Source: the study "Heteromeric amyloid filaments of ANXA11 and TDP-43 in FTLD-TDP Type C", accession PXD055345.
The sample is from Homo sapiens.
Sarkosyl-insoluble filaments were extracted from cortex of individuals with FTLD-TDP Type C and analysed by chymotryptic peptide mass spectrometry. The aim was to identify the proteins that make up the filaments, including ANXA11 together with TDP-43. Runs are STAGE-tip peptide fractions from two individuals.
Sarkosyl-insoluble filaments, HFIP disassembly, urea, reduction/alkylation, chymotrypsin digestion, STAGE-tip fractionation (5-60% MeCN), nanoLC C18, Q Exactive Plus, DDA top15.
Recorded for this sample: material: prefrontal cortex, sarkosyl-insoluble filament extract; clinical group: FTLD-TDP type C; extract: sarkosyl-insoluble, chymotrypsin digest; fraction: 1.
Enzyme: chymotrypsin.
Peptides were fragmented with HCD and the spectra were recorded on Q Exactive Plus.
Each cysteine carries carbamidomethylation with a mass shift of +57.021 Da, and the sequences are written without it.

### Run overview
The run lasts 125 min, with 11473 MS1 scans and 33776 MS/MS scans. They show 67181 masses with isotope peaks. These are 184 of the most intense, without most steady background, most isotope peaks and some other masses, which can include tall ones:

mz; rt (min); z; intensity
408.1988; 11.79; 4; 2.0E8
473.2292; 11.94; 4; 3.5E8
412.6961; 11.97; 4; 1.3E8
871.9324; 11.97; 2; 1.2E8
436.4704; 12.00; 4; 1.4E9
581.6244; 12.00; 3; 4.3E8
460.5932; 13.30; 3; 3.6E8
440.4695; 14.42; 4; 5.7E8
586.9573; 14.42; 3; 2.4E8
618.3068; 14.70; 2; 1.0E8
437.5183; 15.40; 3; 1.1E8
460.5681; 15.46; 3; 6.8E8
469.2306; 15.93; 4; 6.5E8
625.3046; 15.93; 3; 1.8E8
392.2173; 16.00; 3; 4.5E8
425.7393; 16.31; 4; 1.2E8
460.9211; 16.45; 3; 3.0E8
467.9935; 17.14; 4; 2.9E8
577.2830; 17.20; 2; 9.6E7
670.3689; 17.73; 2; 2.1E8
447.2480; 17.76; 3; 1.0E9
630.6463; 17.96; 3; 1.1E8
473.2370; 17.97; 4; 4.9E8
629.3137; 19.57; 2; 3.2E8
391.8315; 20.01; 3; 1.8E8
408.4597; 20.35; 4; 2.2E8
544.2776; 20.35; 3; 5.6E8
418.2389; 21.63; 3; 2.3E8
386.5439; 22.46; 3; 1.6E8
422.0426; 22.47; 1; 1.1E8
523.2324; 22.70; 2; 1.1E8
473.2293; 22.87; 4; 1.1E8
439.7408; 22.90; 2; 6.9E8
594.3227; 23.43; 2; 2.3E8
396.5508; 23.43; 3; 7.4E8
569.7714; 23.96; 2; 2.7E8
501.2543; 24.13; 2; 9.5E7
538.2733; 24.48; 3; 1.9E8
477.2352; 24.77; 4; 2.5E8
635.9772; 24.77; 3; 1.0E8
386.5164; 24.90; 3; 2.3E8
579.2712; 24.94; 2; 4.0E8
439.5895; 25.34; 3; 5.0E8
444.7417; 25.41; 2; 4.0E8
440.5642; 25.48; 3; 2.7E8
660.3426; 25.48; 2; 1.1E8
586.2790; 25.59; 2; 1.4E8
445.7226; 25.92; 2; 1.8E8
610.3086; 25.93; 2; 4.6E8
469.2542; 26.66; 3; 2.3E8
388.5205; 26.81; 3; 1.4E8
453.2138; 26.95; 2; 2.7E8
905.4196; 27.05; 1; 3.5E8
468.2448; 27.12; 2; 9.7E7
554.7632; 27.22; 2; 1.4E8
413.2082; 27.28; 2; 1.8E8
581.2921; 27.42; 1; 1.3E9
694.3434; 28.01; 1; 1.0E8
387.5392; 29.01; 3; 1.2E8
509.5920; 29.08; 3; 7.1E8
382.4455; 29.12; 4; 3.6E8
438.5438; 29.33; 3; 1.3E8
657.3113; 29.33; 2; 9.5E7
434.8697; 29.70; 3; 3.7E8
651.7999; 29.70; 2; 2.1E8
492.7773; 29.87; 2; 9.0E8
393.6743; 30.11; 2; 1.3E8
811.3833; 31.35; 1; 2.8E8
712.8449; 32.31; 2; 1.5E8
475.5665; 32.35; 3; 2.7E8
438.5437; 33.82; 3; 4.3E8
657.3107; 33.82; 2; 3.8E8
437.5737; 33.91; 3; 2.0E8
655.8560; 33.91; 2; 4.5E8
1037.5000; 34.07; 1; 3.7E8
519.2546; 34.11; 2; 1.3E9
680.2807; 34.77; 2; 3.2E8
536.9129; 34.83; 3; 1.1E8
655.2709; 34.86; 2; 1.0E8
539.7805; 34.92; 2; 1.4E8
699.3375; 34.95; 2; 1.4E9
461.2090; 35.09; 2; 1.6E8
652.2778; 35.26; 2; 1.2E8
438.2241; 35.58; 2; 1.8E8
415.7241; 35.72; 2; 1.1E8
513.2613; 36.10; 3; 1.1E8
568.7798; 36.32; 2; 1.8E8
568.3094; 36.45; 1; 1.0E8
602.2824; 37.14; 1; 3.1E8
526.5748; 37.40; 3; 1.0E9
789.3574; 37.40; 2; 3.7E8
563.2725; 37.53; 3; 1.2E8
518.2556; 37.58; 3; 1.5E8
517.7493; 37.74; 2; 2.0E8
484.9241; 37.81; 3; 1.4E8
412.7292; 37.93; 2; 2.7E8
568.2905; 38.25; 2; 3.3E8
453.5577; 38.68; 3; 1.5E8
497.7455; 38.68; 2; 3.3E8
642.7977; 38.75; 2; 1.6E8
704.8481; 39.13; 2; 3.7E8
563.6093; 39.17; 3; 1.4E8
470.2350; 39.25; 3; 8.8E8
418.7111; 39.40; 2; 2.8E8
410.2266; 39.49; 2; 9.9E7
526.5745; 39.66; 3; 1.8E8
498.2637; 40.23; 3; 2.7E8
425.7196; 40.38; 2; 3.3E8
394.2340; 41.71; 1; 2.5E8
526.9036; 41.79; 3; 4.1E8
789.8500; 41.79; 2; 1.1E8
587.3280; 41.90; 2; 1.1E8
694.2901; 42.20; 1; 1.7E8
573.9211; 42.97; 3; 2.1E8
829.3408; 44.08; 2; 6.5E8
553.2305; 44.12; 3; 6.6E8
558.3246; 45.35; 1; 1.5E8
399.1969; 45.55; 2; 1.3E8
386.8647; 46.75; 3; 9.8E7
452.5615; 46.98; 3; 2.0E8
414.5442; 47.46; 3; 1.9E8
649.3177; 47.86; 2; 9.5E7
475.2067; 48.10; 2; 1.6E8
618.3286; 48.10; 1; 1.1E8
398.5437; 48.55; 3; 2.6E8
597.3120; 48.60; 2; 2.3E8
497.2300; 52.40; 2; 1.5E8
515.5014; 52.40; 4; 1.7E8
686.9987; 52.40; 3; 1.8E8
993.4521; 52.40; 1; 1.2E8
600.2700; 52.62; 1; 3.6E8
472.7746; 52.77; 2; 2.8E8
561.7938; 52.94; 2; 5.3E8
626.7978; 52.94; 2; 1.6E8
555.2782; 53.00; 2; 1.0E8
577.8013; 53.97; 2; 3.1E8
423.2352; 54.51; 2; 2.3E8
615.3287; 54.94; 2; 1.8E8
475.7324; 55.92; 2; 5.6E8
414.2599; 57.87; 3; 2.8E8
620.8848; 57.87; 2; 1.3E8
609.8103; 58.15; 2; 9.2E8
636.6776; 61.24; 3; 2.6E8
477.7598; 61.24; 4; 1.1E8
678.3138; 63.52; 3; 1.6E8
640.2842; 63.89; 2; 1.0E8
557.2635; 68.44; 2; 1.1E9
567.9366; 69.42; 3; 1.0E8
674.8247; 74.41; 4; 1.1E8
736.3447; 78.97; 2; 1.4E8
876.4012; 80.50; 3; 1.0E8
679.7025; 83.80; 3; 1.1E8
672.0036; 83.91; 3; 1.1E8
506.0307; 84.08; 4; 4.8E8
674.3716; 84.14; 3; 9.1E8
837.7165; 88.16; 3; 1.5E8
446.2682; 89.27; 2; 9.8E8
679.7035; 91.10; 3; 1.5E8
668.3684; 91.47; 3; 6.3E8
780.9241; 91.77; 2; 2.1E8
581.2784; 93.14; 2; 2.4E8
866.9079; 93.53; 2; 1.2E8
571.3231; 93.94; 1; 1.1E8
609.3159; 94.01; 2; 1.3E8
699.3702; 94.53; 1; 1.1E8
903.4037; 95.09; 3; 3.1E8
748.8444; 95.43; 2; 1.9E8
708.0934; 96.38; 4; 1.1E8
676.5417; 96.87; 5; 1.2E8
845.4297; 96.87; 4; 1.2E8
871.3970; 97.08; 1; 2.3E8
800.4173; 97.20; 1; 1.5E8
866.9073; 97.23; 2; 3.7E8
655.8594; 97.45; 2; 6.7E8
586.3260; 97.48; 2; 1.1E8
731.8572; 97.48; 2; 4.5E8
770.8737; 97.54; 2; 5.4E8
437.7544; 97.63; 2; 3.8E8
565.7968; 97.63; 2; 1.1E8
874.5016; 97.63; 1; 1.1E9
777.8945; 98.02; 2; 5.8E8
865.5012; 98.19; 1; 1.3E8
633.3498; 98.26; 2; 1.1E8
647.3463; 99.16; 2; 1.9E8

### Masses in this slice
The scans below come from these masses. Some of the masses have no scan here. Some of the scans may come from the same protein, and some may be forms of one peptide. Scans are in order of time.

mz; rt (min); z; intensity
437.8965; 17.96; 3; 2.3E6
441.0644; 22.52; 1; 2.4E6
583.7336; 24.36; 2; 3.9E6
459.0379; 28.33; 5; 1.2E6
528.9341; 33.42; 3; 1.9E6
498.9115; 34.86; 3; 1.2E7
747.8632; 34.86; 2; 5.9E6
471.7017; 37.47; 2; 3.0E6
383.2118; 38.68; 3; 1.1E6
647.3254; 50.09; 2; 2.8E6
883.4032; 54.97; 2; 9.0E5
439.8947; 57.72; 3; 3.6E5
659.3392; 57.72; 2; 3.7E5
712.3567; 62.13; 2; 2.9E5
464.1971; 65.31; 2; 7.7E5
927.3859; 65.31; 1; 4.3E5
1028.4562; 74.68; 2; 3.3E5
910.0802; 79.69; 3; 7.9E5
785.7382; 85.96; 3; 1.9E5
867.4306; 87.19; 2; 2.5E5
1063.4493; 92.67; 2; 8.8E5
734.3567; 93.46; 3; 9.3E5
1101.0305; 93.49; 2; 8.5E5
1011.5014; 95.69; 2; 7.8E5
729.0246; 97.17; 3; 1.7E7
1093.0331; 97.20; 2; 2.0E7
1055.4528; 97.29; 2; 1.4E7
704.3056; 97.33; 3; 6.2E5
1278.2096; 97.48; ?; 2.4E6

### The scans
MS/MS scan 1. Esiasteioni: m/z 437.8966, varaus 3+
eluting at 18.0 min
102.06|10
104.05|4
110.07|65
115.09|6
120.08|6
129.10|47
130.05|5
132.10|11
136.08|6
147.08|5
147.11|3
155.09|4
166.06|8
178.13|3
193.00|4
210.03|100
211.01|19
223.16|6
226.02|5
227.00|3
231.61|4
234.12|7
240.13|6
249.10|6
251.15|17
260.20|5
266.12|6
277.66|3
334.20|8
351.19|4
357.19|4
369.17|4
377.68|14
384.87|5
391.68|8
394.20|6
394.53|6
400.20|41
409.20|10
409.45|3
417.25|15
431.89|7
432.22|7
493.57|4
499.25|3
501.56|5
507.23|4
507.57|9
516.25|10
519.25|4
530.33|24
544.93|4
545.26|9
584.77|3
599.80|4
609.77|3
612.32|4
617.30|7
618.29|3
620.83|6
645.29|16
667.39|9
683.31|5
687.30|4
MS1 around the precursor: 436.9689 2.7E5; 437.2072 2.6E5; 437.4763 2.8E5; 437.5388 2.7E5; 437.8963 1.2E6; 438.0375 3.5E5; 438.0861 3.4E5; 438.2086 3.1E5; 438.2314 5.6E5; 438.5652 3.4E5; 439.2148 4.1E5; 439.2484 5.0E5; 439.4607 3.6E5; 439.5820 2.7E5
Explained peaks: {"132.10": "y1 +L", "417.25": "y3 +RE", "530.33": "y4 +I", "667.39": "y5 +H", "334.20": "y5++", "499.25": "y8++ +SNE", "620.83": "y10++ +SR", "516.25": "b5", "645.29": "b6 +E", "391.68": "b7++ +H", "617.30": "a6", "431.89": "precursor-H2O+++", "432.22": "precursor-NH3+++", "102.06": "Imm-E", "110.07": "Imm-H"}
Ranking:
* ASRSNEHIREL (very strong, 99%)

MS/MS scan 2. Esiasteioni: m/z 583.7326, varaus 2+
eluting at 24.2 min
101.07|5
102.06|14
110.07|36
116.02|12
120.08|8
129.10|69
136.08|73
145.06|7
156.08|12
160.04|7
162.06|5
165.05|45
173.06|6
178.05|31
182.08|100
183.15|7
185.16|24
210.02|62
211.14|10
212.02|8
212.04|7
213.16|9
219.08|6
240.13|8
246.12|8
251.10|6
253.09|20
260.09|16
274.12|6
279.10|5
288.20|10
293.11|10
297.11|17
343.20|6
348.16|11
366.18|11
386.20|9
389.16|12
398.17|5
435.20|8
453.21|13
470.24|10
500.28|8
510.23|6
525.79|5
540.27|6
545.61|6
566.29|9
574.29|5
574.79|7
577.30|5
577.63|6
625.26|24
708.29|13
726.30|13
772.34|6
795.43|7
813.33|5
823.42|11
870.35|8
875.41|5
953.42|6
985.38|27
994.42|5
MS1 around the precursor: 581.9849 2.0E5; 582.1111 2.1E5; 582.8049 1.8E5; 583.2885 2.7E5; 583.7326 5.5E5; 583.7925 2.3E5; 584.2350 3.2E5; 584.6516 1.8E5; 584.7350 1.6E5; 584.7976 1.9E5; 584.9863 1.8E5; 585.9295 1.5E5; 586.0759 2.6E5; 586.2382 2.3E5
Explained peaks: {"182.08": "y1 +Y", "297.11": "y2 +D", "253.09": "b2 +HD", "366.18": "b3 +I", "453.21": "b4 +S", "510.23": "b5 +G", "625.26": "b6 +D", "726.30": "b7 +T", "813.33": "b8 +S", "870.35": "b9 +G", "985.38": "b10 +D", "279.10": "y2-H2O", "348.16": "b3-H2O", "435.20": "b4-H2O", "708.29": "b7-H2O", "398.17": "b8-H2O++", "145.06": "SG internal", "173.06": "GD internal", "260.09": "SGD internal", "110.07": "Imm-H", "136.08": "Imm-Y"}
Ranking:
* HDISGDTSGDY (very strong, 99%)

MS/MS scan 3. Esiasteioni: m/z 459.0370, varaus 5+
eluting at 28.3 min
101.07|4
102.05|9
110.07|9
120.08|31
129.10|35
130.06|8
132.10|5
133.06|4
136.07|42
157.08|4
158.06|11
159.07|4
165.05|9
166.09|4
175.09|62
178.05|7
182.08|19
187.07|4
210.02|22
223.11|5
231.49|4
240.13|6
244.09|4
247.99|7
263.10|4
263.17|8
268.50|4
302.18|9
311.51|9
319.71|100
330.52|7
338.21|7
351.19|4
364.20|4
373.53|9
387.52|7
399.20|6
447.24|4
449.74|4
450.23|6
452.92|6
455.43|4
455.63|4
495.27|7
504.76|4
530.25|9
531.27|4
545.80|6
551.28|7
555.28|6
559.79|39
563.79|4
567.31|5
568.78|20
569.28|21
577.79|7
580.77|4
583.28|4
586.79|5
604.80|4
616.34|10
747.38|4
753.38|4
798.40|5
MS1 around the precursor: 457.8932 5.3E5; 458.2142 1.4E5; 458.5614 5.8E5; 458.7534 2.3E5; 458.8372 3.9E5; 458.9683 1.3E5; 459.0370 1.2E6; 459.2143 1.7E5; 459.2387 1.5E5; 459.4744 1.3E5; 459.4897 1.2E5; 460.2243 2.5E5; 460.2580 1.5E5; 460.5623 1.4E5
Explained peaks: {"182.08": "y1 +Y", "567.31": "y4 +KEK", "399.20": "y6++ +TE", "530.25": "y8++ +FD", "586.79": "y9++ +I", "338.21": "b5++", "268.50": "b6+++ +Q", "311.51": "b7+++ +E", "495.27": "b8++ +G", "330.52": "b8+++", "559.79": "b9++ +E", "373.53": "b9+++", "616.34": "b10++ +I", "747.38": "b12++ +FD", "577.79": "y9-H2O++", "551.28": "b9-NH3++", "455.43": "precursor-NH3^5", "101.07": "Imm-Q", "102.05": "Imm-E", "110.07": "Imm-H", "120.08": "Imm-F", "136.07": "Imm-Y", "455.63": "precursor-NH3^5 13C"}
Ranking:
* RKPRHQEGEIFDTEKEKY at M+1 (very strong, 99%)

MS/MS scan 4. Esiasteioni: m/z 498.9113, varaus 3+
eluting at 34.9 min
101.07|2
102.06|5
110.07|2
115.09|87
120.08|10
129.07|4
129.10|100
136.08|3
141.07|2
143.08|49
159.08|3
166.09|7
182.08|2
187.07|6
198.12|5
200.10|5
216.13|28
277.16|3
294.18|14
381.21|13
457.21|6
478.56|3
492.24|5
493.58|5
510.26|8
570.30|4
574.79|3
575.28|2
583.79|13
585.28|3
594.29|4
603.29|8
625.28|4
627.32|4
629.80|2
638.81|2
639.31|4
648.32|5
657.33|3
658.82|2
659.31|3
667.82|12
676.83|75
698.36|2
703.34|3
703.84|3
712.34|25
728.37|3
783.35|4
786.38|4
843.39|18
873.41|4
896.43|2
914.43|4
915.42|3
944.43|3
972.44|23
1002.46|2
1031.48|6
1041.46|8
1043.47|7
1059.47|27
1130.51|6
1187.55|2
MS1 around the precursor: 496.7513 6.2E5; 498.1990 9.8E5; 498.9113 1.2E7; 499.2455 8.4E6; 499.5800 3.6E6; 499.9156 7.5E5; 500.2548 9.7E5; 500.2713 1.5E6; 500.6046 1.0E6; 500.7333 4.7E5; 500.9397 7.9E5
Explained peaks: {"166.09": "y1 +F", "294.18": "y2 +K", "381.21": "y3 +S", "510.26": "y4 +E", "625.28": "y5 +D", "783.35": "y7 +GT", "896.43": "y8 +L", "583.79": "y10++ +NR", "648.32": "y11++ +E", "676.83": "y12++ +G", "712.34": "y13++ +A", "143.08": "b2 +AA", "200.10": "b3 +G", "277.16": "y2-NH3", "492.24": "y4-H2O", "574.79": "y10-H2O++", "575.28": "y10-NH3++", "639.31": "y11-H2O++", "667.82": "y12-H2O++", "703.34": "y13-H2O++", "115.09": "a2", "101.07": "AG-CO internal", "129.07": "AG internal", "141.07": "GT-H2O internal", "159.08": "GT internal", "187.07": "GE internal", "198.12": "SK-H2O internal", "216.13": "SK internal", "457.21": "GENR internal", "102.06": "Imm-E", "120.08": "Imm-F", "703.84": "y13-H2O++ 13C"}
Ranking:
* AAGENRLGTDESKF (very strong, 99%)

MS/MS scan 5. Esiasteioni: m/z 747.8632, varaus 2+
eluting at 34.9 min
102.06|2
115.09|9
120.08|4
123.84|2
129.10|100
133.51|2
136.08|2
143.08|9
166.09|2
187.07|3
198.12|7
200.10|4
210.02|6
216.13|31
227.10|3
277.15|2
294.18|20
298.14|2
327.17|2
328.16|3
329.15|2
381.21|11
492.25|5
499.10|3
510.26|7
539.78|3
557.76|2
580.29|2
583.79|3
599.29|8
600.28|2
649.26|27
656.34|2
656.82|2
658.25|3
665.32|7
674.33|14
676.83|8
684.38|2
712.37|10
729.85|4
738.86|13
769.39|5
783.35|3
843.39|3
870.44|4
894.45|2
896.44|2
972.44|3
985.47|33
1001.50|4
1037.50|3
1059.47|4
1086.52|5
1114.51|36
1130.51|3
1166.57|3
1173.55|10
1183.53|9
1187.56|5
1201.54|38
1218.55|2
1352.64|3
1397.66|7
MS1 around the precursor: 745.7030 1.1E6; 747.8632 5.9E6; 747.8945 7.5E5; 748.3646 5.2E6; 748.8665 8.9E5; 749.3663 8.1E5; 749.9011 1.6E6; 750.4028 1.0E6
The same neutral mass as scan 4, at another charge and at about the same time. Recurring here: scan 4's y1, y2, y3, y4, y7, y8, y10++ and y12++.
Explained peaks: {"166.09": "y1 +F", "294.18": "y2 +K", "381.21": "y3 +S", "510.26": "y4 +E", "783.35": "y7 +GTD", "896.44": "y8 +L", "1166.57": "y10 +NR", "583.79": "y10++", "1352.64": "y12 +GE", "676.83": "y12++", "143.08": "b2 +AA", "200.10": "b3 +G", "329.15": "b4 +E", "599.29": "b6 +NR", "712.37": "b7 +L", "769.39": "b8 +G", "870.44": "b9 +T", "985.47": "b10 +D", "1114.51": "b11 +E", "557.76": "b11++", "1201.54": "b12 +S", "665.32": "b13++ +K", "277.15": "y2-NH3", "492.25": "y4-H2O", "1183.53": "b12-H2O", "115.09": "a2", "684.38": "a7", "1086.52": "a11", "1173.55": "a12", "738.86": "precursor-H2O++", "187.07": "GE internal", "198.12": "SK-H2O internal", "216.13": "SK internal", "102.06": "Imm-E", "120.08": "Imm-F"}
Ranking:
* AAGENRLGTDESKF (very strong, 99%)

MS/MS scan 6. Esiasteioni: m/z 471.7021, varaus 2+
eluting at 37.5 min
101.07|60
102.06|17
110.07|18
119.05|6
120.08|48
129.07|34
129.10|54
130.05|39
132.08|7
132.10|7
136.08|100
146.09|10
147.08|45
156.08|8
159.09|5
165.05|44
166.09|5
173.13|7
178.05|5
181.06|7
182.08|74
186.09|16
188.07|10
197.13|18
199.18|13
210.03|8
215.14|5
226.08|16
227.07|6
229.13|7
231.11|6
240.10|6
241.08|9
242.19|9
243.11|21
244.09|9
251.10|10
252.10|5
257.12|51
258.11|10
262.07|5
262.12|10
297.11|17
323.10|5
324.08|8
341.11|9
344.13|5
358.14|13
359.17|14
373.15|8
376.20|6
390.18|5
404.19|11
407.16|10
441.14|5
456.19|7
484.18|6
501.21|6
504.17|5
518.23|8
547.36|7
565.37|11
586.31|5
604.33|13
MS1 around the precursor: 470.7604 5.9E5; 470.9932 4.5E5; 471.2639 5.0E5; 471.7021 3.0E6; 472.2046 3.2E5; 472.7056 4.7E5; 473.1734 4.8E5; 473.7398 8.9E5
Explained peaks: {"182.08": "y1 +Y", "297.11": "y2 +D", "129.07": "b2 +AG", "257.12": "b3 +Q", "404.19": "b4 +F", "518.23": "b5 +N", "407.16": "y3-H2O", "240.10": "b3-NH3", "501.21": "b5-NH3", "101.07": "a2", "229.13": "a3", "376.20": "a4", "186.09": "GQ internal", "243.11": "NQ internal", "244.09": "QD internal", "262.12": "FN internal", "358.14": "NQD internal", "390.18": "QFN internal", "120.08": "Imm-F", "136.08": "Imm-Y"}
Ranking:
* AGQFNQDY (very strong, 99%)

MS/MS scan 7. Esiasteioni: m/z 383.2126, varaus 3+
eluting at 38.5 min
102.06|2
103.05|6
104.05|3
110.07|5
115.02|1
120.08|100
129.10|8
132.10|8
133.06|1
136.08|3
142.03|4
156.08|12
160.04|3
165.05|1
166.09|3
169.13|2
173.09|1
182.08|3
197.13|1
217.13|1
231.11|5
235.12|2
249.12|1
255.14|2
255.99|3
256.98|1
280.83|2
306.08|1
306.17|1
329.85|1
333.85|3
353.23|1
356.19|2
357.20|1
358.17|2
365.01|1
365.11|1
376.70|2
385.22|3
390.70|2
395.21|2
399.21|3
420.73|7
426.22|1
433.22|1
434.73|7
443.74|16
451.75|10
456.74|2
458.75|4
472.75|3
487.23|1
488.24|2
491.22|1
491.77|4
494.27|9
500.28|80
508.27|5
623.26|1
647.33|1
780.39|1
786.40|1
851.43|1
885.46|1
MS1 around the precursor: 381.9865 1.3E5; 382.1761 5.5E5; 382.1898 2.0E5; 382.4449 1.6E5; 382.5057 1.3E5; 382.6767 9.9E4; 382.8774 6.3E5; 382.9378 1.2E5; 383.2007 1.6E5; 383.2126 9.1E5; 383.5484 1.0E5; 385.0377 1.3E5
Explained peaks: {"132.10": "y1 +L", "647.33": "y6", "451.75": "y8++ +VR", "500.28": "y9++ +P", "333.85": "y9+++", "472.75": "b8++", "508.27": "b9++ +A", "786.40": "y7-NH3", "885.46": "y8-NH3", "217.13": "a2", "169.13": "PV-CO internal", "197.13": "PV internal", "353.23": "PVR internal", "120.08": "Imm-F"}
Ranking:
* FPVRGRCAAL at M+1 (very strong, 99%)

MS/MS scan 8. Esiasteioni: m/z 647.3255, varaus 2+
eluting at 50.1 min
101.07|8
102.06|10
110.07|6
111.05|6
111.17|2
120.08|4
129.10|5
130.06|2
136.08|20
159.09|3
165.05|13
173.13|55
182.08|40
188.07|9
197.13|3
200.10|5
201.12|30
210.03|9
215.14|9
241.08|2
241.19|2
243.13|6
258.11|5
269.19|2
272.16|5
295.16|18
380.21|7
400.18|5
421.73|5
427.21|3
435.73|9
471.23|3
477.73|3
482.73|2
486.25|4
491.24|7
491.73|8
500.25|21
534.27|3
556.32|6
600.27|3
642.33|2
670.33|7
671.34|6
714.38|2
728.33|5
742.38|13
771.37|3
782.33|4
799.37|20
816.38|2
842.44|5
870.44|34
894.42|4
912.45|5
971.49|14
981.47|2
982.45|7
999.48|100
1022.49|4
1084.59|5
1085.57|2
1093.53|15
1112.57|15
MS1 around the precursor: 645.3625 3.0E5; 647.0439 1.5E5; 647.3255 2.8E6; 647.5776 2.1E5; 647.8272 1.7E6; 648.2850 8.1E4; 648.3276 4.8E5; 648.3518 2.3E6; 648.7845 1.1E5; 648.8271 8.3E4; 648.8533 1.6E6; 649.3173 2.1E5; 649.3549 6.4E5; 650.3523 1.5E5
Explained peaks: {"182.08": "y1 +Y", "295.16": "y2 +L", "894.42": "y7", "1022.49": "y8 +Q", "1093.53": "y9 +A", "201.12": "b2 +SL", "272.16": "b3 +A", "556.32": "b5 +QR", "671.34": "b6 +D", "742.38": "b7 +A", "870.44": "b8 +Q", "435.73": "b8++", "999.48": "b9 +E", "500.25": "b9++", "1112.57": "b10 +L", "427.21": "b8-NH3++", "981.47": "b9-H2O", "982.45": "b9-NH3", "491.24": "b9-H2O++", "491.73": "b9-NH3++", "173.13": "a2", "842.44": "a8", "971.49": "a9", "200.10": "AQ internal", "215.14": "EL-CO internal", "243.13": "EL internal", "258.11": "QE internal", "471.23": "AQRD internal", "101.07": "Imm-Q", "102.06": "Imm-E", "136.08": "Imm-Y"}
Ranking:
* SLAQRDAQELY (very strong, 99%)

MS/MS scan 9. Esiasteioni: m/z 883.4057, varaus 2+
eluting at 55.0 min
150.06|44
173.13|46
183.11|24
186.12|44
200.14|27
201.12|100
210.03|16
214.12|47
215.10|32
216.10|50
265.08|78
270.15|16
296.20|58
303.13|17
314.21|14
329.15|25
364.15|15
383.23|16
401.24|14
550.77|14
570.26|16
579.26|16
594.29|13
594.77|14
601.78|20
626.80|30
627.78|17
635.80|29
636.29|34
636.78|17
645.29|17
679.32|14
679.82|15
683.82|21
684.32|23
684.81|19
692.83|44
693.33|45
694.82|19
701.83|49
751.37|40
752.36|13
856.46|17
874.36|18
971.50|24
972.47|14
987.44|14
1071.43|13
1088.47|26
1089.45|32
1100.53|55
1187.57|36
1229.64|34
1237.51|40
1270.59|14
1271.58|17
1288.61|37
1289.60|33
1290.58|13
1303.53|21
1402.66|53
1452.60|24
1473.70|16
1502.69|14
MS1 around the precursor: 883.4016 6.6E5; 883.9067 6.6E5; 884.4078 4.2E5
Explained peaks: {"150.06": "y1 +M", "265.08": "y2 +D", "364.15": "y3 +V", "1237.51": "y11", "1452.60": "y13 +SQ", "201.12": "b2 +IS", "314.21": "b3 +L", "401.24": "b4 +S", "856.46": "b8", "1100.53": "b10 +DE", "550.77": "b10++", "1187.57": "b11 +S", "594.29": "b11++", "1288.61": "b12 +T", "1402.66": "b13 +N", "701.83": "b13++", "751.37": "b14++ +V", "183.11": "b2-H2O", "296.20": "b3-H2O", "383.23": "b4-H2O", "1271.58": "b12-NH3", "635.80": "b12-H2O++", "636.29": "b12-NH3++", "692.83": "b13-H2O++", "173.13": "a2", "186.12": "NV-CO internal", "214.12": "NV internal", "215.10": "VD internal", "216.10": "SQ internal", "303.13": "STN internal", "329.15": "NVD internal", "693.33": "b13-H2O++ 13C"}
Ranking:
* ISLSQGNRDESTNVDM (very strong, 99%)

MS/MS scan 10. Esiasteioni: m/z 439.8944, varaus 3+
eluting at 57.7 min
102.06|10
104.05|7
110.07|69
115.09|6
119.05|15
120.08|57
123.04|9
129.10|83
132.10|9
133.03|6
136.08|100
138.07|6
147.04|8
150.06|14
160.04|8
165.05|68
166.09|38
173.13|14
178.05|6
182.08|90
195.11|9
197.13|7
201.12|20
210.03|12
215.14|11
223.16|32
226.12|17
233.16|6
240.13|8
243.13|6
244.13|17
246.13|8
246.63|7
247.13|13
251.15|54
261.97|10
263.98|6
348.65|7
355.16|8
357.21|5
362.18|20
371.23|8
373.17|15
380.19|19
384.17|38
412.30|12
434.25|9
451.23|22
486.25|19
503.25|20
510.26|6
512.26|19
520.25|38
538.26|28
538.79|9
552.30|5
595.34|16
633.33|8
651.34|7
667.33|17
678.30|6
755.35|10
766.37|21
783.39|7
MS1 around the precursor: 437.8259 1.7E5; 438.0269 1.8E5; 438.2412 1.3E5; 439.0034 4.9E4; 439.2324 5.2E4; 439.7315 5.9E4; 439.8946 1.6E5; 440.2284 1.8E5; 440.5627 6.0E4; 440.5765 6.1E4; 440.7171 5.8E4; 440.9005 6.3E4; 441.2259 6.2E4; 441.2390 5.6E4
Explained peaks: {"182.08": "y1 +Y", "552.30": "y4 +KEI", "667.33": "y5 +D", "251.15": "b2 +HL", "380.19": "b3 +E", "451.23": "b4 +A", "226.12": "b4++", "538.26": "b5 +S", "651.34": "b6 +L", "766.37": "b7 +D", "512.26": "b9++ +KE", "362.18": "b3-H2O", "520.25": "b5-H2O", "633.33": "b6-H2O", "503.25": "b9-H2O++", "223.16": "a2", "510.26": "a5", "173.13": "SL-CO internal", "201.12": "SL internal", "215.14": "LE-CO internal", "243.13": "LE internal", "244.13": "DK internal", "355.16": "DKE-H2O internal", "357.21": "LDK internal", "371.23": "KEI internal", "373.17": "DKE internal", "486.25": "LDKE internal", "102.06": "Imm-E", "110.07": "Imm-H", "136.08": "Imm-Y"}
Ranking:
* HLEASLDKEIY (strong, 90%)
* HLEASLDKELY (very weak, 10%)

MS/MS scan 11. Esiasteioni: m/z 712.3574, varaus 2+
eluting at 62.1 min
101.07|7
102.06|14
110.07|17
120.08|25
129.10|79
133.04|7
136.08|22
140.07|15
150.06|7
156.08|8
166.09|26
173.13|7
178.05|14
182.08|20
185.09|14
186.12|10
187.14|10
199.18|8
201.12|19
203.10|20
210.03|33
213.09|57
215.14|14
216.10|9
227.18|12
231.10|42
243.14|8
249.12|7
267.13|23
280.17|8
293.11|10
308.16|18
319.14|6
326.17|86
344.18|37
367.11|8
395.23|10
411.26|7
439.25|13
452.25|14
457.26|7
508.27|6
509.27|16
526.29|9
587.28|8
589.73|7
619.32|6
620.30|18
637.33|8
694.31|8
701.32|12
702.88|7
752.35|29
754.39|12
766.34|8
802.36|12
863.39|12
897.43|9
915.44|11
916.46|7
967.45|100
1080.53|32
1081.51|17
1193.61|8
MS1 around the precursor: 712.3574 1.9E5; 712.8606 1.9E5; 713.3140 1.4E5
Explained peaks: {"166.09": "y1 +F", "267.13": "y2 +T", "395.23": "y3 +K", "452.25": "y4 +G", "509.27": "y5 +G", "637.33": "y6 +Q", "752.35": "y7 +N[+0.9840]", "967.45": "y9 +SQ", "1080.53": "y10 +L", "1193.61": "y11 +L", "231.10": "b2 +ET", "344.18": "b3 +L", "457.26": "b4 +L", "915.44": "b8", "249.12": "y2-H2O", "619.32": "y6-H2O", "620.30": "y6-NH3", "863.39": "y8-NH3", "213.09": "b2-H2O", "326.17": "b3-H2O", "439.25": "b4-H2O", "526.29": "b5-H2O", "897.43": "b8-H2O", "102.06": "a1", "203.10": "a2", "173.13": "LS-CO internal", "186.12": "GK internal", "187.14": "TL-CO internal", "199.18": "LL-CO internal", "201.12": "LS internal", "215.14": "TL internal", "216.10": "SQ internal", "227.18": "LL internal", "243.14": "GGK internal", "101.07": "Imm-Q", "120.08": "Imm-F"}
Ranking:
* ETLLSQN[+0.9840]QGGKTF (very strong, 99%)

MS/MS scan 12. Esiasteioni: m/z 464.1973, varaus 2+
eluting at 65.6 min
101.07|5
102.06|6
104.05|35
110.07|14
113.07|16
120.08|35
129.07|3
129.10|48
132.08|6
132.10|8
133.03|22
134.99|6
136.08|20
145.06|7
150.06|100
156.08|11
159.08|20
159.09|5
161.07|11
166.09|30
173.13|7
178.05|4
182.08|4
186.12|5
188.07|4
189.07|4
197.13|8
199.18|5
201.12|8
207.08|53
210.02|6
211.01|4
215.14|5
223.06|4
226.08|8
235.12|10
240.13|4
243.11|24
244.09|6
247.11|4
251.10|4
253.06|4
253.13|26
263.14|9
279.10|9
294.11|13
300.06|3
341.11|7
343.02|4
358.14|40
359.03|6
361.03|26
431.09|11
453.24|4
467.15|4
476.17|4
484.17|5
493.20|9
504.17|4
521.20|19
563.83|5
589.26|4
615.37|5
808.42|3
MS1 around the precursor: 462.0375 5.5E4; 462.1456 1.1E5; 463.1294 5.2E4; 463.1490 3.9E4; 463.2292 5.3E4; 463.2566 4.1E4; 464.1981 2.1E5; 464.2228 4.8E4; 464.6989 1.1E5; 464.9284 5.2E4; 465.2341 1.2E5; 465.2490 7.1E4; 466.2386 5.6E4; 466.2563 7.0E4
Explained peaks: {"150.06": "y1 +M", "207.08": "y2 +G", "294.11": "y3 +S", "243.11": "b2 +NQ", "358.14": "b3 +D", "521.20": "b4 +Y", "189.07": "y2-H2O", "226.08": "b2-NH3", "341.11": "b3-NH3", "504.17": "b4-NH3", "493.20": "a4", "101.07": "Imm-Q", "104.05": "Imm-M", "136.08": "Imm-Y"}
Ranking:
* NQDYLSGM (very strong, 99%)

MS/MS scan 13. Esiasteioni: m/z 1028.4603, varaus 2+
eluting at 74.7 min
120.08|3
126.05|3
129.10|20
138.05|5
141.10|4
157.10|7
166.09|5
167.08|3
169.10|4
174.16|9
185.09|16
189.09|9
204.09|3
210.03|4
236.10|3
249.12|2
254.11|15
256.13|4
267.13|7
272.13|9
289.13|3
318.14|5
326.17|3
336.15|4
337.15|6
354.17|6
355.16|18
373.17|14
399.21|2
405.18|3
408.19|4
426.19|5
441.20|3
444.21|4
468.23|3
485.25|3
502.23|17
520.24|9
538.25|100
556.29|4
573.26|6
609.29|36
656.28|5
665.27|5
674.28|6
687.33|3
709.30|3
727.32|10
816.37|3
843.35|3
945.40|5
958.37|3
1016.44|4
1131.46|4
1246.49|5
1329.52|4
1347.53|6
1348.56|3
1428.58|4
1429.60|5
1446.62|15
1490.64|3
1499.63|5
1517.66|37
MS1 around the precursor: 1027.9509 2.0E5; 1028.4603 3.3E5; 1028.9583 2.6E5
Explained peaks: {"166.09": "y1 +F", "267.13": "y2 +T", "354.17": "y3 +S", "441.20": "y4 +S", "538.25": "y5 +P", "609.29": "y6 +A", "1499.63": "y14", "289.13": "b2 +KC", "485.25": "b4 +PV", "556.29": "b5 +A", "687.33": "b6 +M", "816.37": "b7 +E", "1016.44": "b9 +EA", "1131.46": "b10 +D", "1246.49": "b11 +D", "1347.53": "b12 +T", "674.28": "b12++", "1446.62": "b13 +V", "1517.66": "b14 +A", "249.12": "y2-H2O", "336.15": "y3-H2O", "520.24": "y5-H2O", "468.23": "b4-NH3", "665.27": "b12-H2O++", "1429.60": "b13-NH3", "141.10": "AP-CO internal", "157.10": "PS-CO internal", "167.08": "PS-H2O internal", "169.10": "AP internal", "185.09": "PS internal", "189.09": "ST internal", "254.11": "PSS-H2O internal", "256.13": "APS internal", "272.13": "PSS internal", "373.17": "PSST internal", "399.21": "PVAM internal", "120.08": "Imm-F"}
Ranking:
* KCPVAMEEADDTVAPSSTF at M+1 (very strong, 99%)

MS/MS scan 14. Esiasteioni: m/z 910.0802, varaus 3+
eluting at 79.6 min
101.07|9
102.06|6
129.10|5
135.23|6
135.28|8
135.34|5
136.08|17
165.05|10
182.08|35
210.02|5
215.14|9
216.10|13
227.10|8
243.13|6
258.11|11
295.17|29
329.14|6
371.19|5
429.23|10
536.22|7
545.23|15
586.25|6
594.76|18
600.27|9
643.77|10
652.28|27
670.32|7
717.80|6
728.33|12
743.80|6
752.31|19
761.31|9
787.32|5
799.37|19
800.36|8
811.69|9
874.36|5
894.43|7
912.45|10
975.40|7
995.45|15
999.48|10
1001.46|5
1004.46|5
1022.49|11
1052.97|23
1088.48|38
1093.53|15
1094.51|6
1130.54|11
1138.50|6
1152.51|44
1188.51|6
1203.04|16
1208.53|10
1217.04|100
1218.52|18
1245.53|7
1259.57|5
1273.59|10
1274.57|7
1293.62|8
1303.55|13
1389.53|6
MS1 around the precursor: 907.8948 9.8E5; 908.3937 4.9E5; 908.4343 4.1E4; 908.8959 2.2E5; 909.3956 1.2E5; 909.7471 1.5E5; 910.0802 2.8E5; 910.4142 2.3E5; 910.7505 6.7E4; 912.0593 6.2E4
Explained peaks: {"182.08": "y1 +Y", "295.17": "y2 +L", "894.43": "y7", "1022.49": "y8 +Q", "1093.53": "y9 +A", "1293.62": "y11 +SL", "216.10": "b2 +SQ", "787.32": "b7", "874.36": "b8 +S", "975.40": "b9 +T", "545.23": "b10++ +N", "1188.51": "b11 +V", "594.76": "b11++", "1303.55": "b12 +D", "652.28": "b12++", "717.80": "b13++ +M", "761.31": "b14++ +S", "995.45": "b18++", "1052.97": "b19++ +D", "1088.48": "b20++ +A", "1152.51": "b21++ +Q", "1217.04": "b22++ +E", "1273.59": "b23++ +L", "1004.46": "y8-H2O", "536.22": "b10-H2O++", "586.25": "b11-NH3++", "643.77": "b12-NH3++", "752.31": "b14-H2O++", "1208.53": "b22-NH3++", "215.14": "EL-CO internal", "243.13": "EL internal", "258.11": "QE internal", "329.14": "NVD internal", "371.19": "QEL internal", "101.07": "Imm-Q", "102.06": "Imm-E", "136.08": "Imm-Y"}
Ranking:
* SQGNRDESTNVDMSLAQRDAQELY at M+1 (very strong, 99%)

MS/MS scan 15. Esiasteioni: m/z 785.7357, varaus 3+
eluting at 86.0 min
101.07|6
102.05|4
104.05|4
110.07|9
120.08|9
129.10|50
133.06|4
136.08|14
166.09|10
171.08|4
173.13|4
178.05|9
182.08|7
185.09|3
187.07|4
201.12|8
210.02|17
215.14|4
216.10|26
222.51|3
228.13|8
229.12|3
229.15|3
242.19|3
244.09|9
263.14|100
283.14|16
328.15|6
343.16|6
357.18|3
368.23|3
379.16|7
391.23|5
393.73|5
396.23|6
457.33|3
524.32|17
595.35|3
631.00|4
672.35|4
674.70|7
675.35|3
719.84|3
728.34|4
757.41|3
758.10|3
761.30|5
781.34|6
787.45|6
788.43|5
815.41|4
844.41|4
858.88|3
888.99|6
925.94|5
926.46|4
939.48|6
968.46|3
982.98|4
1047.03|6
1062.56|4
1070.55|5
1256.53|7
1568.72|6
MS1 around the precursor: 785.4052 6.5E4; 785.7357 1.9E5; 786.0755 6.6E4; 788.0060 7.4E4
Explained peaks: {"166.09": "y1 +F", "263.14": "y2 +P", "391.23": "y3 +K", "888.99": "y16++", "1070.55": "y19++ +YEA", "216.10": "b2 +TN", "379.16": "b3 +Y", "1256.53": "b11", "728.34": "b13++ +KA", "982.98": "b18++", "1047.03": "b19++ +K", "102.05": "Imm-E", "120.08": "Imm-F", "136.08": "Imm-Y"}
Ranking:
* TNYEAGKDDYVKALPGQ[+0.9840]LKPF (weak, 60%)
* TNYEAGKDDYVKALPGQLKPF at M+1 (very weak, 5%)

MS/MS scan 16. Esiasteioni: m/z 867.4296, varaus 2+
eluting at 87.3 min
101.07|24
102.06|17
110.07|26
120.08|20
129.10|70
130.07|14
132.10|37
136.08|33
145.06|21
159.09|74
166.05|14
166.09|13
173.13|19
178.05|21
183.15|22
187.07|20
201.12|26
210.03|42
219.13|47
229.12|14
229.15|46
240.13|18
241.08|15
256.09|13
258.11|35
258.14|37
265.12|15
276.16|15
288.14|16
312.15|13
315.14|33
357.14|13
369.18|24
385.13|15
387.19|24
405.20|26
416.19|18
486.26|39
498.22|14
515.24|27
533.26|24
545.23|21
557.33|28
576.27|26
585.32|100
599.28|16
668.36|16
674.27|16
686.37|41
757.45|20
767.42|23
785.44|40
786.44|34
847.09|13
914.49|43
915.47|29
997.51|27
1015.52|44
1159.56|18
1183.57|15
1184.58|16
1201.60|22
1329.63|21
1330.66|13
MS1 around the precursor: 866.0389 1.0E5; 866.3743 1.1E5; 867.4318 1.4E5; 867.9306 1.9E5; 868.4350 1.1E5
Explained peaks: {"132.10": "y1 +L", "219.13": "y2 +S", "276.16": "y3 +G", "405.20": "y4 +E", "533.26": "y5 +Q", "258.14": "b2 +KE", "387.19": "b3 +E", "486.26": "b4 +V", "585.32": "b5 +V", "686.37": "b6 +T", "785.44": "b7 +V", "914.49": "b8 +E", "1015.52": "b9 +T", "1201.60": "b10 +W", "201.12": "y2-H2O", "515.24": "y5-H2O", "1330.66": "y12-NH3", "240.13": "b2-H2O", "369.18": "b3-H2O", "668.36": "b6-H2O", "767.42": "b7-H2O", "997.51": "b9-H2O", "1184.58": "b10-NH3", "557.33": "a5", "145.06": "GS internal", "187.07": "EG internal", "229.12": "EV internal", "258.11": "QE internal", "288.14": "TW internal", "315.14": "WQ internal", "416.19": "TWQ internal", "101.07": "Imm-Q", "102.06": "Imm-E", "159.09": "Imm-W"}
Ranking:
* KEEVVTVETWQEGSL (very strong, 99%)

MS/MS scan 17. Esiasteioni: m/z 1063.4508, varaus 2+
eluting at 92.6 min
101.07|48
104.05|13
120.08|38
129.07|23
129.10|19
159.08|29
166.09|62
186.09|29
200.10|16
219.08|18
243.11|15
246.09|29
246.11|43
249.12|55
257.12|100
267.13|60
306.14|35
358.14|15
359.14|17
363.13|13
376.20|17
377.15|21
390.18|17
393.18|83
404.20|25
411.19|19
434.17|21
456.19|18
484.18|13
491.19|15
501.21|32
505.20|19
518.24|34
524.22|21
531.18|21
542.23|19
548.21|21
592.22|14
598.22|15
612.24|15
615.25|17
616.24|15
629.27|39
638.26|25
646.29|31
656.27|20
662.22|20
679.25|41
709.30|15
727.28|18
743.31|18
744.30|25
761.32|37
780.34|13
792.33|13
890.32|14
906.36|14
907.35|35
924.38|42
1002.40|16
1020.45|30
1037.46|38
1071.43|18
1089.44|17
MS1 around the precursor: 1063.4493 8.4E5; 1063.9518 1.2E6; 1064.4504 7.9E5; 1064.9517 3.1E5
Compared with scan 6, the neutral mass is about 1183.50 Da heavier. Recurring here: scan 6's b2, b3 and b5.
Explained peaks: {"166.09": "y1 +F", "267.13": "y2 +T", "411.19": "y4 +SG", "542.23": "y5 +M", "656.27": "y6 +N", "1002.40": "y10", "1089.44": "y11 +S", "129.07": "b2 +AG", "257.12": "b3 +Q", "518.24": "b5 +FN", "646.29": "b6 +Q", "761.32": "b7 +D", "924.38": "b8 +Y", "1037.46": "b9 +L", "249.12": "y2-H2O", "306.14": "y3-H2O", "393.18": "y4-H2O", "524.22": "y5-H2O", "638.26": "y6-H2O", "709.30": "y7-H2O", "780.34": "y8-H2O", "1071.43": "y11-H2O", "501.21": "b5-NH3", "629.27": "b6-NH3", "743.31": "b7-H2O", "744.30": "b7-NH3", "906.36": "b8-H2O", "907.35": "b8-NH3", "1020.45": "b9-NH3", "101.07": "a2", "159.08": "GT internal", "186.09": "GQ internal", "219.08": "M[+15.9949]A internal", "243.11": "NQ internal", "246.09": "NM internal", "246.11": "SGT internal", "358.14": "NQD internal", "363.13": "SGM[+15.9949]A internal", "377.15": "MSGT internal", "505.20": "FNQD internal", "104.05": "Imm-M", "120.08": "Imm-F"}
Ranking:
* AGQFNQDYLSGM[+15.9949]AANMSGTF (very strong, 99%)

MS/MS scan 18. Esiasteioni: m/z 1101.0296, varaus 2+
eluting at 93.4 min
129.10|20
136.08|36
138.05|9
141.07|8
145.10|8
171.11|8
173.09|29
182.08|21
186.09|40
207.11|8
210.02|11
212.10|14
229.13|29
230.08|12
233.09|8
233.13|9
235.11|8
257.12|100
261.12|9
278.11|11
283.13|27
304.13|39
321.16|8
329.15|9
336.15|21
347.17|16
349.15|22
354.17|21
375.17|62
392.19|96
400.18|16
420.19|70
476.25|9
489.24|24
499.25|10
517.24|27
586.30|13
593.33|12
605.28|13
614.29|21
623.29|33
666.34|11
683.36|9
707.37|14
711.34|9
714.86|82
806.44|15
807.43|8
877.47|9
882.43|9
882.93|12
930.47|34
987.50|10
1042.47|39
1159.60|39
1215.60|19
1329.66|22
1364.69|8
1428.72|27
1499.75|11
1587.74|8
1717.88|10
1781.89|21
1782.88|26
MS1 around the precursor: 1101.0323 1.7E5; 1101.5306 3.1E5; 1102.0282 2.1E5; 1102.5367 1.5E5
Explained peaks: {"182.08": "y1 +Y", "283.13": "y2 +T", "1159.60": "y11", "1781.89": "y17", "186.09": "b3 +GGA", "257.12": "b4 +A", "420.19": "b5 +Y", "517.24": "b6 +P", "614.29": "b7 +P", "711.34": "b8 +P", "1042.47": "b11 +PSM[+15.9949]", "336.15": "y3-H2O", "1329.66": "y13-CH4SO", "1717.88": "y17-CH4SO", "229.13": "a4", "392.19": "a5", "489.24": "a6", "586.30": "a7", "329.15": "DNV internal", "400.18": "GLDN internal", "476.25": "PPPPS internal", "623.29": "PPPPSM[+15.9949] internal", "136.08": "Imm-Y", "1782.88": "y17 13C"}
Ranking:
* GGAAYPPPPSM[+15.9949]PPIGLDNVATY (strong, 90%)

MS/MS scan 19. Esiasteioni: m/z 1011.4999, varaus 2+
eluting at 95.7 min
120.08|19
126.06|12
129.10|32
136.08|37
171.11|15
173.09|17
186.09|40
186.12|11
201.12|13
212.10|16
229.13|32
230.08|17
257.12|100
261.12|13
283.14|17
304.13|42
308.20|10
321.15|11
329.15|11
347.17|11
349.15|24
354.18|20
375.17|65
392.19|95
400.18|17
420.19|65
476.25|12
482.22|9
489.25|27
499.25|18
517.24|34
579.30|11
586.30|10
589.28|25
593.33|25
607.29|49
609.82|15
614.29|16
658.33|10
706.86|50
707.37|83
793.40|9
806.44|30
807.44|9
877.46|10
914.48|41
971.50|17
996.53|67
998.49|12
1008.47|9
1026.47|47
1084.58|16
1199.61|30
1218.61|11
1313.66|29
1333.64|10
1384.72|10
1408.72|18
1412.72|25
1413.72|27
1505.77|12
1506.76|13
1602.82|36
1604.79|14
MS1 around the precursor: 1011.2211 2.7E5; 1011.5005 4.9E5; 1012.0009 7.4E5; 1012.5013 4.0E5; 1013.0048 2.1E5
Explained peaks: {"476.25": "b5", "607.29": "b6 +M", "914.48": "b9 +PPI", "971.50": "b10 +G", "1084.58": "b11 +L", "1199.61": "b12 +D", "1313.66": "b13 +N", "1412.72": "b14 +V", "186.09": "y2-H2O", "257.12": "y3-H2O", "420.19": "y4-H2O", "589.28": "b6-H2O", "579.30": "a6", "136.08": "Imm-Y", "1413.72": "b14 13C"}
Ranking:
* PPPPSMPPIGLDNVATYAGQ (moderate, 80%)
* GGAAYPPPPSMPPIGLDNVAT (very weak, 5%)

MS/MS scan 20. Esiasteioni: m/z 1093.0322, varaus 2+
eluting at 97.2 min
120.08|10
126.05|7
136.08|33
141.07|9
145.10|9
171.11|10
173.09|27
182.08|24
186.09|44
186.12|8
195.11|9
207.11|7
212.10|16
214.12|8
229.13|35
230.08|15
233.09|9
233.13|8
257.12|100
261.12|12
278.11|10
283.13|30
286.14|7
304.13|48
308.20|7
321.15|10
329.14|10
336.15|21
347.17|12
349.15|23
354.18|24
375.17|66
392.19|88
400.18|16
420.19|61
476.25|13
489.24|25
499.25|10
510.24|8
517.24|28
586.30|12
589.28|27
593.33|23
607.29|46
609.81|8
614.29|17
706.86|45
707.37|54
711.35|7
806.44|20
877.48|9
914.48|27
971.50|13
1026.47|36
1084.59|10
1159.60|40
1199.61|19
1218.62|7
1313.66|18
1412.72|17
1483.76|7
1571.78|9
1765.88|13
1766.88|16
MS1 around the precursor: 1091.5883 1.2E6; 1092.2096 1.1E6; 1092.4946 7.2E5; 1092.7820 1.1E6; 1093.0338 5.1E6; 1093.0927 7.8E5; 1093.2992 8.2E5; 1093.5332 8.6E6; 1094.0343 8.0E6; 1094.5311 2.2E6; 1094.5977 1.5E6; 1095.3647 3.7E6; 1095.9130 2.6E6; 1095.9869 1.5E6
Relative to scan 18, this peptide measures about 15.99 Da lighter. Recurring here: scan 18's b4, b5, b6, b7, b8, y1, y2 and y11. Shifted by that mass: that scan's b11 to 1026.47, y17 to 1765.88.
Explained peaks: {"182.08": "y1 +Y", "283.13": "y2 +T", "1159.60": "y11", "1571.78": "y15", "1765.88": "y17 +PP", "186.09": "b3 +GGA", "257.12": "b4 +A", "420.19": "b5 +Y", "517.24": "b6 +P", "614.29": "b7 +P", "711.35": "b8 +P", "1026.47": "b11 +PSM", "336.15": "y3-H2O", "229.13": "a4", "392.19": "a5", "489.24": "a6", "586.30": "a7", "286.14": "GLD internal", "308.20": "PPI internal", "329.14": "DNV internal", "400.18": "GLDN internal", "476.25": "PPPPS internal", "510.24": "PPPSM internal", "593.33": "PPIGLD internal", "607.29": "PPPPSM internal", "136.08": "Imm-Y", "1766.88": "y17 13C"}
Ranking:
* GGAAYPPPPSMPPIGLDNVATY (strong, 90%)

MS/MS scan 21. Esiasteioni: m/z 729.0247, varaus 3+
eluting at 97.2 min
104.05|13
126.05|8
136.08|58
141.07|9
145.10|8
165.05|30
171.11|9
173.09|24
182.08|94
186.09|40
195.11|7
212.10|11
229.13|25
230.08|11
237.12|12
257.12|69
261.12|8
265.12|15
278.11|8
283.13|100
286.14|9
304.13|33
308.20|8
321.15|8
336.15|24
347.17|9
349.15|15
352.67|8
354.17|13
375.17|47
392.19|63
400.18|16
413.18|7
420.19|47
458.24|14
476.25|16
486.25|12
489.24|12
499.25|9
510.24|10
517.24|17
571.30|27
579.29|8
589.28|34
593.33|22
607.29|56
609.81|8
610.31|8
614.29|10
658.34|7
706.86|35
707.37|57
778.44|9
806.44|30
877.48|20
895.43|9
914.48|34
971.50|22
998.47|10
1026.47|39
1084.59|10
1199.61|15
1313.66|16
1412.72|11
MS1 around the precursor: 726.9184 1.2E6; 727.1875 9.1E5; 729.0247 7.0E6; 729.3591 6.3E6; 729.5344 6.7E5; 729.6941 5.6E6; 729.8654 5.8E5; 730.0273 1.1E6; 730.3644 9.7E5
Same neutral mass as scan 20, in a different charge state and at about the same time. Shared peaks include that scan's b3, b4, b5, b6, b7, b11, y1 and y2.
Explained peaks: {"182.08": "y1 +Y", "283.13": "y2 +T", "186.09": "b3 +GGA", "257.12": "b4 +A", "420.19": "b5 +Y", "517.24": "b6 +P", "614.29": "b7 +P", "895.43": "b10 +PPS", "1026.47": "b11 +M", "265.12": "y2-H2O", "336.15": "y3-H2O", "229.13": "a4", "392.19": "a5", "489.24": "a6", "998.47": "a11", "286.14": "GLD internal", "308.20": "PPI internal", "400.18": "GLDN internal", "413.18": "PPSM internal", "476.25": "PPPPS internal", "510.24": "PPPSM internal", "593.33": "PPIGLD internal", "607.29": "PPPPSM internal", "610.31": "PIGLDN internal", "104.05": "Imm-M", "136.08": "Imm-Y"}
Ranking:
* GGAAYPPPPSMPPIGLDNVATY (strong, 90%)

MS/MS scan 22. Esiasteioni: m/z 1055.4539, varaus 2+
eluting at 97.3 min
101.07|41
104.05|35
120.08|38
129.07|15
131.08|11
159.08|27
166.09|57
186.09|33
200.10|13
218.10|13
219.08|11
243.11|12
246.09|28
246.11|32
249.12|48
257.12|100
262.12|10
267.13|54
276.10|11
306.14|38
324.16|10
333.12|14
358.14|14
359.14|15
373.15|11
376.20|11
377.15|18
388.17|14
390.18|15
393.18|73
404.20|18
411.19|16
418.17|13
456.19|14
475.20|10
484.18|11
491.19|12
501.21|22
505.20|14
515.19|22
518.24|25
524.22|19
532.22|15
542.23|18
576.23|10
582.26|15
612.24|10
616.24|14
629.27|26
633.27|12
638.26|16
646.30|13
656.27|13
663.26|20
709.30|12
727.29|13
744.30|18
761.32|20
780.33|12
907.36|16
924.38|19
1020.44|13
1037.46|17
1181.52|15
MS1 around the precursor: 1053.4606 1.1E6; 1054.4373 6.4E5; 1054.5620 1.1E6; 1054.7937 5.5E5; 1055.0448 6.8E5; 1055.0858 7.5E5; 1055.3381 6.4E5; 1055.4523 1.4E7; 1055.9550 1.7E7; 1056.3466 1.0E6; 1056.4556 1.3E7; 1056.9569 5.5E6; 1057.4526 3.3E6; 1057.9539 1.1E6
Compared with scan 17, this peptide measures about 15.99 Da lighter. Recurring here: scan 17's b7, b8, b9, y1, y2, y4, y5 and y6.
Explained peaks: {"166.09": "y1 +F", "267.13": "y2 +T", "324.16": "y3 +G", "411.19": "y4 +S", "542.23": "y5 +M", "656.27": "y6 +N", "129.07": "b2 +AG", "257.12": "b3 +Q", "518.24": "b5 +FN", "646.30": "b6 +Q", "761.32": "b7 +D", "924.38": "b8 +Y", "1037.46": "b9 +L", "1181.52": "b11 +SG", "249.12": "y2-H2O", "306.14": "y3-H2O", "393.18": "y4-H2O", "524.22": "y5-H2O", "638.26": "y6-H2O", "709.30": "y7-H2O", "780.33": "y8-H2O", "501.21": "b5-NH3", "629.27": "b6-NH3", "744.30": "b7-NH3", "907.36": "b8-NH3", "1020.44": "b9-NH3", "101.07": "a2", "131.08": "GT-CO internal", "159.08": "GT internal", "186.09": "GQ internal", "218.10": "NM-CO internal", "219.08": "MS internal", "243.11": "NQ internal", "246.09": "NM internal", "246.11": "SGT internal", "262.12": "FN internal", "276.10": "SGM internal", "333.12": "NMS internal", "358.14": "NQD internal", "377.15": "MSGT internal", "388.17": "MAAN internal", "390.18": "QFN internal", "505.20": "FNQD internal", "104.05": "Imm-M", "120.08": "Imm-F"}
Ranking:
* AGQFNQDYLSGMAANMSGTF (very strong, 99%)

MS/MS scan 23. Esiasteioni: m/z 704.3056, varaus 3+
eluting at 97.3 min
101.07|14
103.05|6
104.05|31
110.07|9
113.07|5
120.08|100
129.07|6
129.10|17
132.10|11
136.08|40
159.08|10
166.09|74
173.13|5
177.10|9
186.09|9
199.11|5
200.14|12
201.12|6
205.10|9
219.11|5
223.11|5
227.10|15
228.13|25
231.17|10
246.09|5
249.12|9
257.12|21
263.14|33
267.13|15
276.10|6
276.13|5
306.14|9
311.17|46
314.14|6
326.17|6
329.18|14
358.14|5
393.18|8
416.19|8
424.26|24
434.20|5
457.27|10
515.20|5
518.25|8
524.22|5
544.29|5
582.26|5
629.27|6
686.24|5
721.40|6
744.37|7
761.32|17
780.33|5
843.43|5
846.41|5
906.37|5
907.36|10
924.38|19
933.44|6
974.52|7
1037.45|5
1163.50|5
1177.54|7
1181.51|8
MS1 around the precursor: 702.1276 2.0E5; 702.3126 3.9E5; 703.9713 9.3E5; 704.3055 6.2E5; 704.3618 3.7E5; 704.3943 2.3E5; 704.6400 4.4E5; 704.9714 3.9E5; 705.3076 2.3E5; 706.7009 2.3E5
Explained peaks: {"166.09": "y1 +F", "267.13": "y2 +T", "129.07": "b2 +AG", "257.12": "b3 +Q", "761.32": "b7", "924.38": "b8 +Y", "1181.51": "b11 +LSG", "249.12": "y2-H2O", "306.14": "y3-H2O", "393.18": "y4-H2O", "524.22": "y5-H2O", "780.33": "y8-H2O", "629.27": "b6-NH3", "906.37": "b8-H2O", "907.36": "b8-NH3", "1163.50": "b11-H2O", "101.07": "a2", "159.08": "GT internal", "173.13": "LS-CO internal", "186.09": "GQ internal", "201.12": "LS internal", "246.09": "NM internal", "276.10": "SGM internal", "276.13": "QF internal", "358.14": "NQD internal", "104.05": "Imm-M", "120.08": "Imm-F", "136.08": "Imm-Y"}
Ranking:
* AGQFNQDYLSGMAANMSGTF at M+1 (strong, 90%)

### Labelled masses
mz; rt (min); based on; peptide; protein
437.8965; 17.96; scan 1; ASRSNEHIREL; ANXA11
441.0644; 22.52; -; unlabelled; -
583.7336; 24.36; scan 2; HDISGDTSGDY; ANXA11
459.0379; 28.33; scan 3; RKPRHQEGEIFDTEKEKY at M+1; RPL6
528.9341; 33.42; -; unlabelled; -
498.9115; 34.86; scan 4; AAGENRLGTDESKF; ANXA11
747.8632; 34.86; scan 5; AAGENRLGTDESKF; ANXA11
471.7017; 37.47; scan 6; AGQFNQDY; ANXA11
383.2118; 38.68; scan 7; FPVRGRCAAL at M+1; GSTP1
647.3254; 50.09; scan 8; SLAQRDAQELY; ANXA11
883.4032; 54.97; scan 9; ISLSQGNRDESTNVDM; ANXA11
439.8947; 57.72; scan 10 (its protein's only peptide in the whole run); HLEASLDKEIY; ARRB1 (or a close relative) (rests on one peptide)
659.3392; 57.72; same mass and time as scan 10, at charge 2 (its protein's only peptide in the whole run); HLEASLDKEIY; ARRB1 (or a close relative) (rests on one peptide)
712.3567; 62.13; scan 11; ETLLSQN[+0.9840]QGGKTF; GSTP1
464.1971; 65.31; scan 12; NQDYLSGM; ANXA11
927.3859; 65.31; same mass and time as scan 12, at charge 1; NQDYLSGM; ANXA11
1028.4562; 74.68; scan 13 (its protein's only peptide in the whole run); KCPVAMEEADDTVAPSSTF at M+1; ARRB1 (rests on one peptide)
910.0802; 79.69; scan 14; SQGNRDESTNVDMSLAQRDAQELY at M+1; ANXA11
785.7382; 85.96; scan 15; TNYEAGKDDYVKALPGQ[+0.9840]LKPF (uncertain); GSTP1, if the peptide is right
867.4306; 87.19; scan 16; KEEVVTVETWQEGSL; GSTP1
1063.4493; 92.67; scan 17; AGQFNQDYLSGM[+15.9949]AANMSGTF; ANXA11
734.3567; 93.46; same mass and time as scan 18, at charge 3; GGAAYPPPPSM[+15.9949]PPIGLDNVATY; ANXA11
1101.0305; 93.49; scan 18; GGAAYPPPPSM[+15.9949]PPIGLDNVATY; ANXA11
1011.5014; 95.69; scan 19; PPPPSMPPIGLDNVATYAGQ (uncertain); -
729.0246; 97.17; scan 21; GGAAYPPPPSMPPIGLDNVATY; ANXA11
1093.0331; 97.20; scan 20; GGAAYPPPPSMPPIGLDNVATY; ANXA11
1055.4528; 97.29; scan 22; AGQFNQDYLSGMAANMSGTF; ANXA11
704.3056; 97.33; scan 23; AGQFNQDYLSGMAANMSGTF at M+1; ANXA11
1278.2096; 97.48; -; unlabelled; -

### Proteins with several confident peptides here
- Scans 1, 2, 4, 5, 6, 8, 9, 12, 14, 17, 18, 20, 21, 22 and 23: 10 peptides of Annexin A11 (ANXA11, P50995). These scans cover residues 24-65, 300-310, 339-379 and 483-493 of its 505 residues.
- Scans 7, 11 and 16: 3 peptides of Glutathione S-transferase P (GSTP1, P09211). These scans cover residues 9-18, 30-44 and 131-143 of its 210 residues. Scan 15 may belong here too.
- Scans 10 and 13: 2 peptides of Beta-arrestin-1 (ARRB1, P49407). These scans cover residues 198-208 and 250-268 of its 418 residues. 1 of the peptides could also come from a close relative.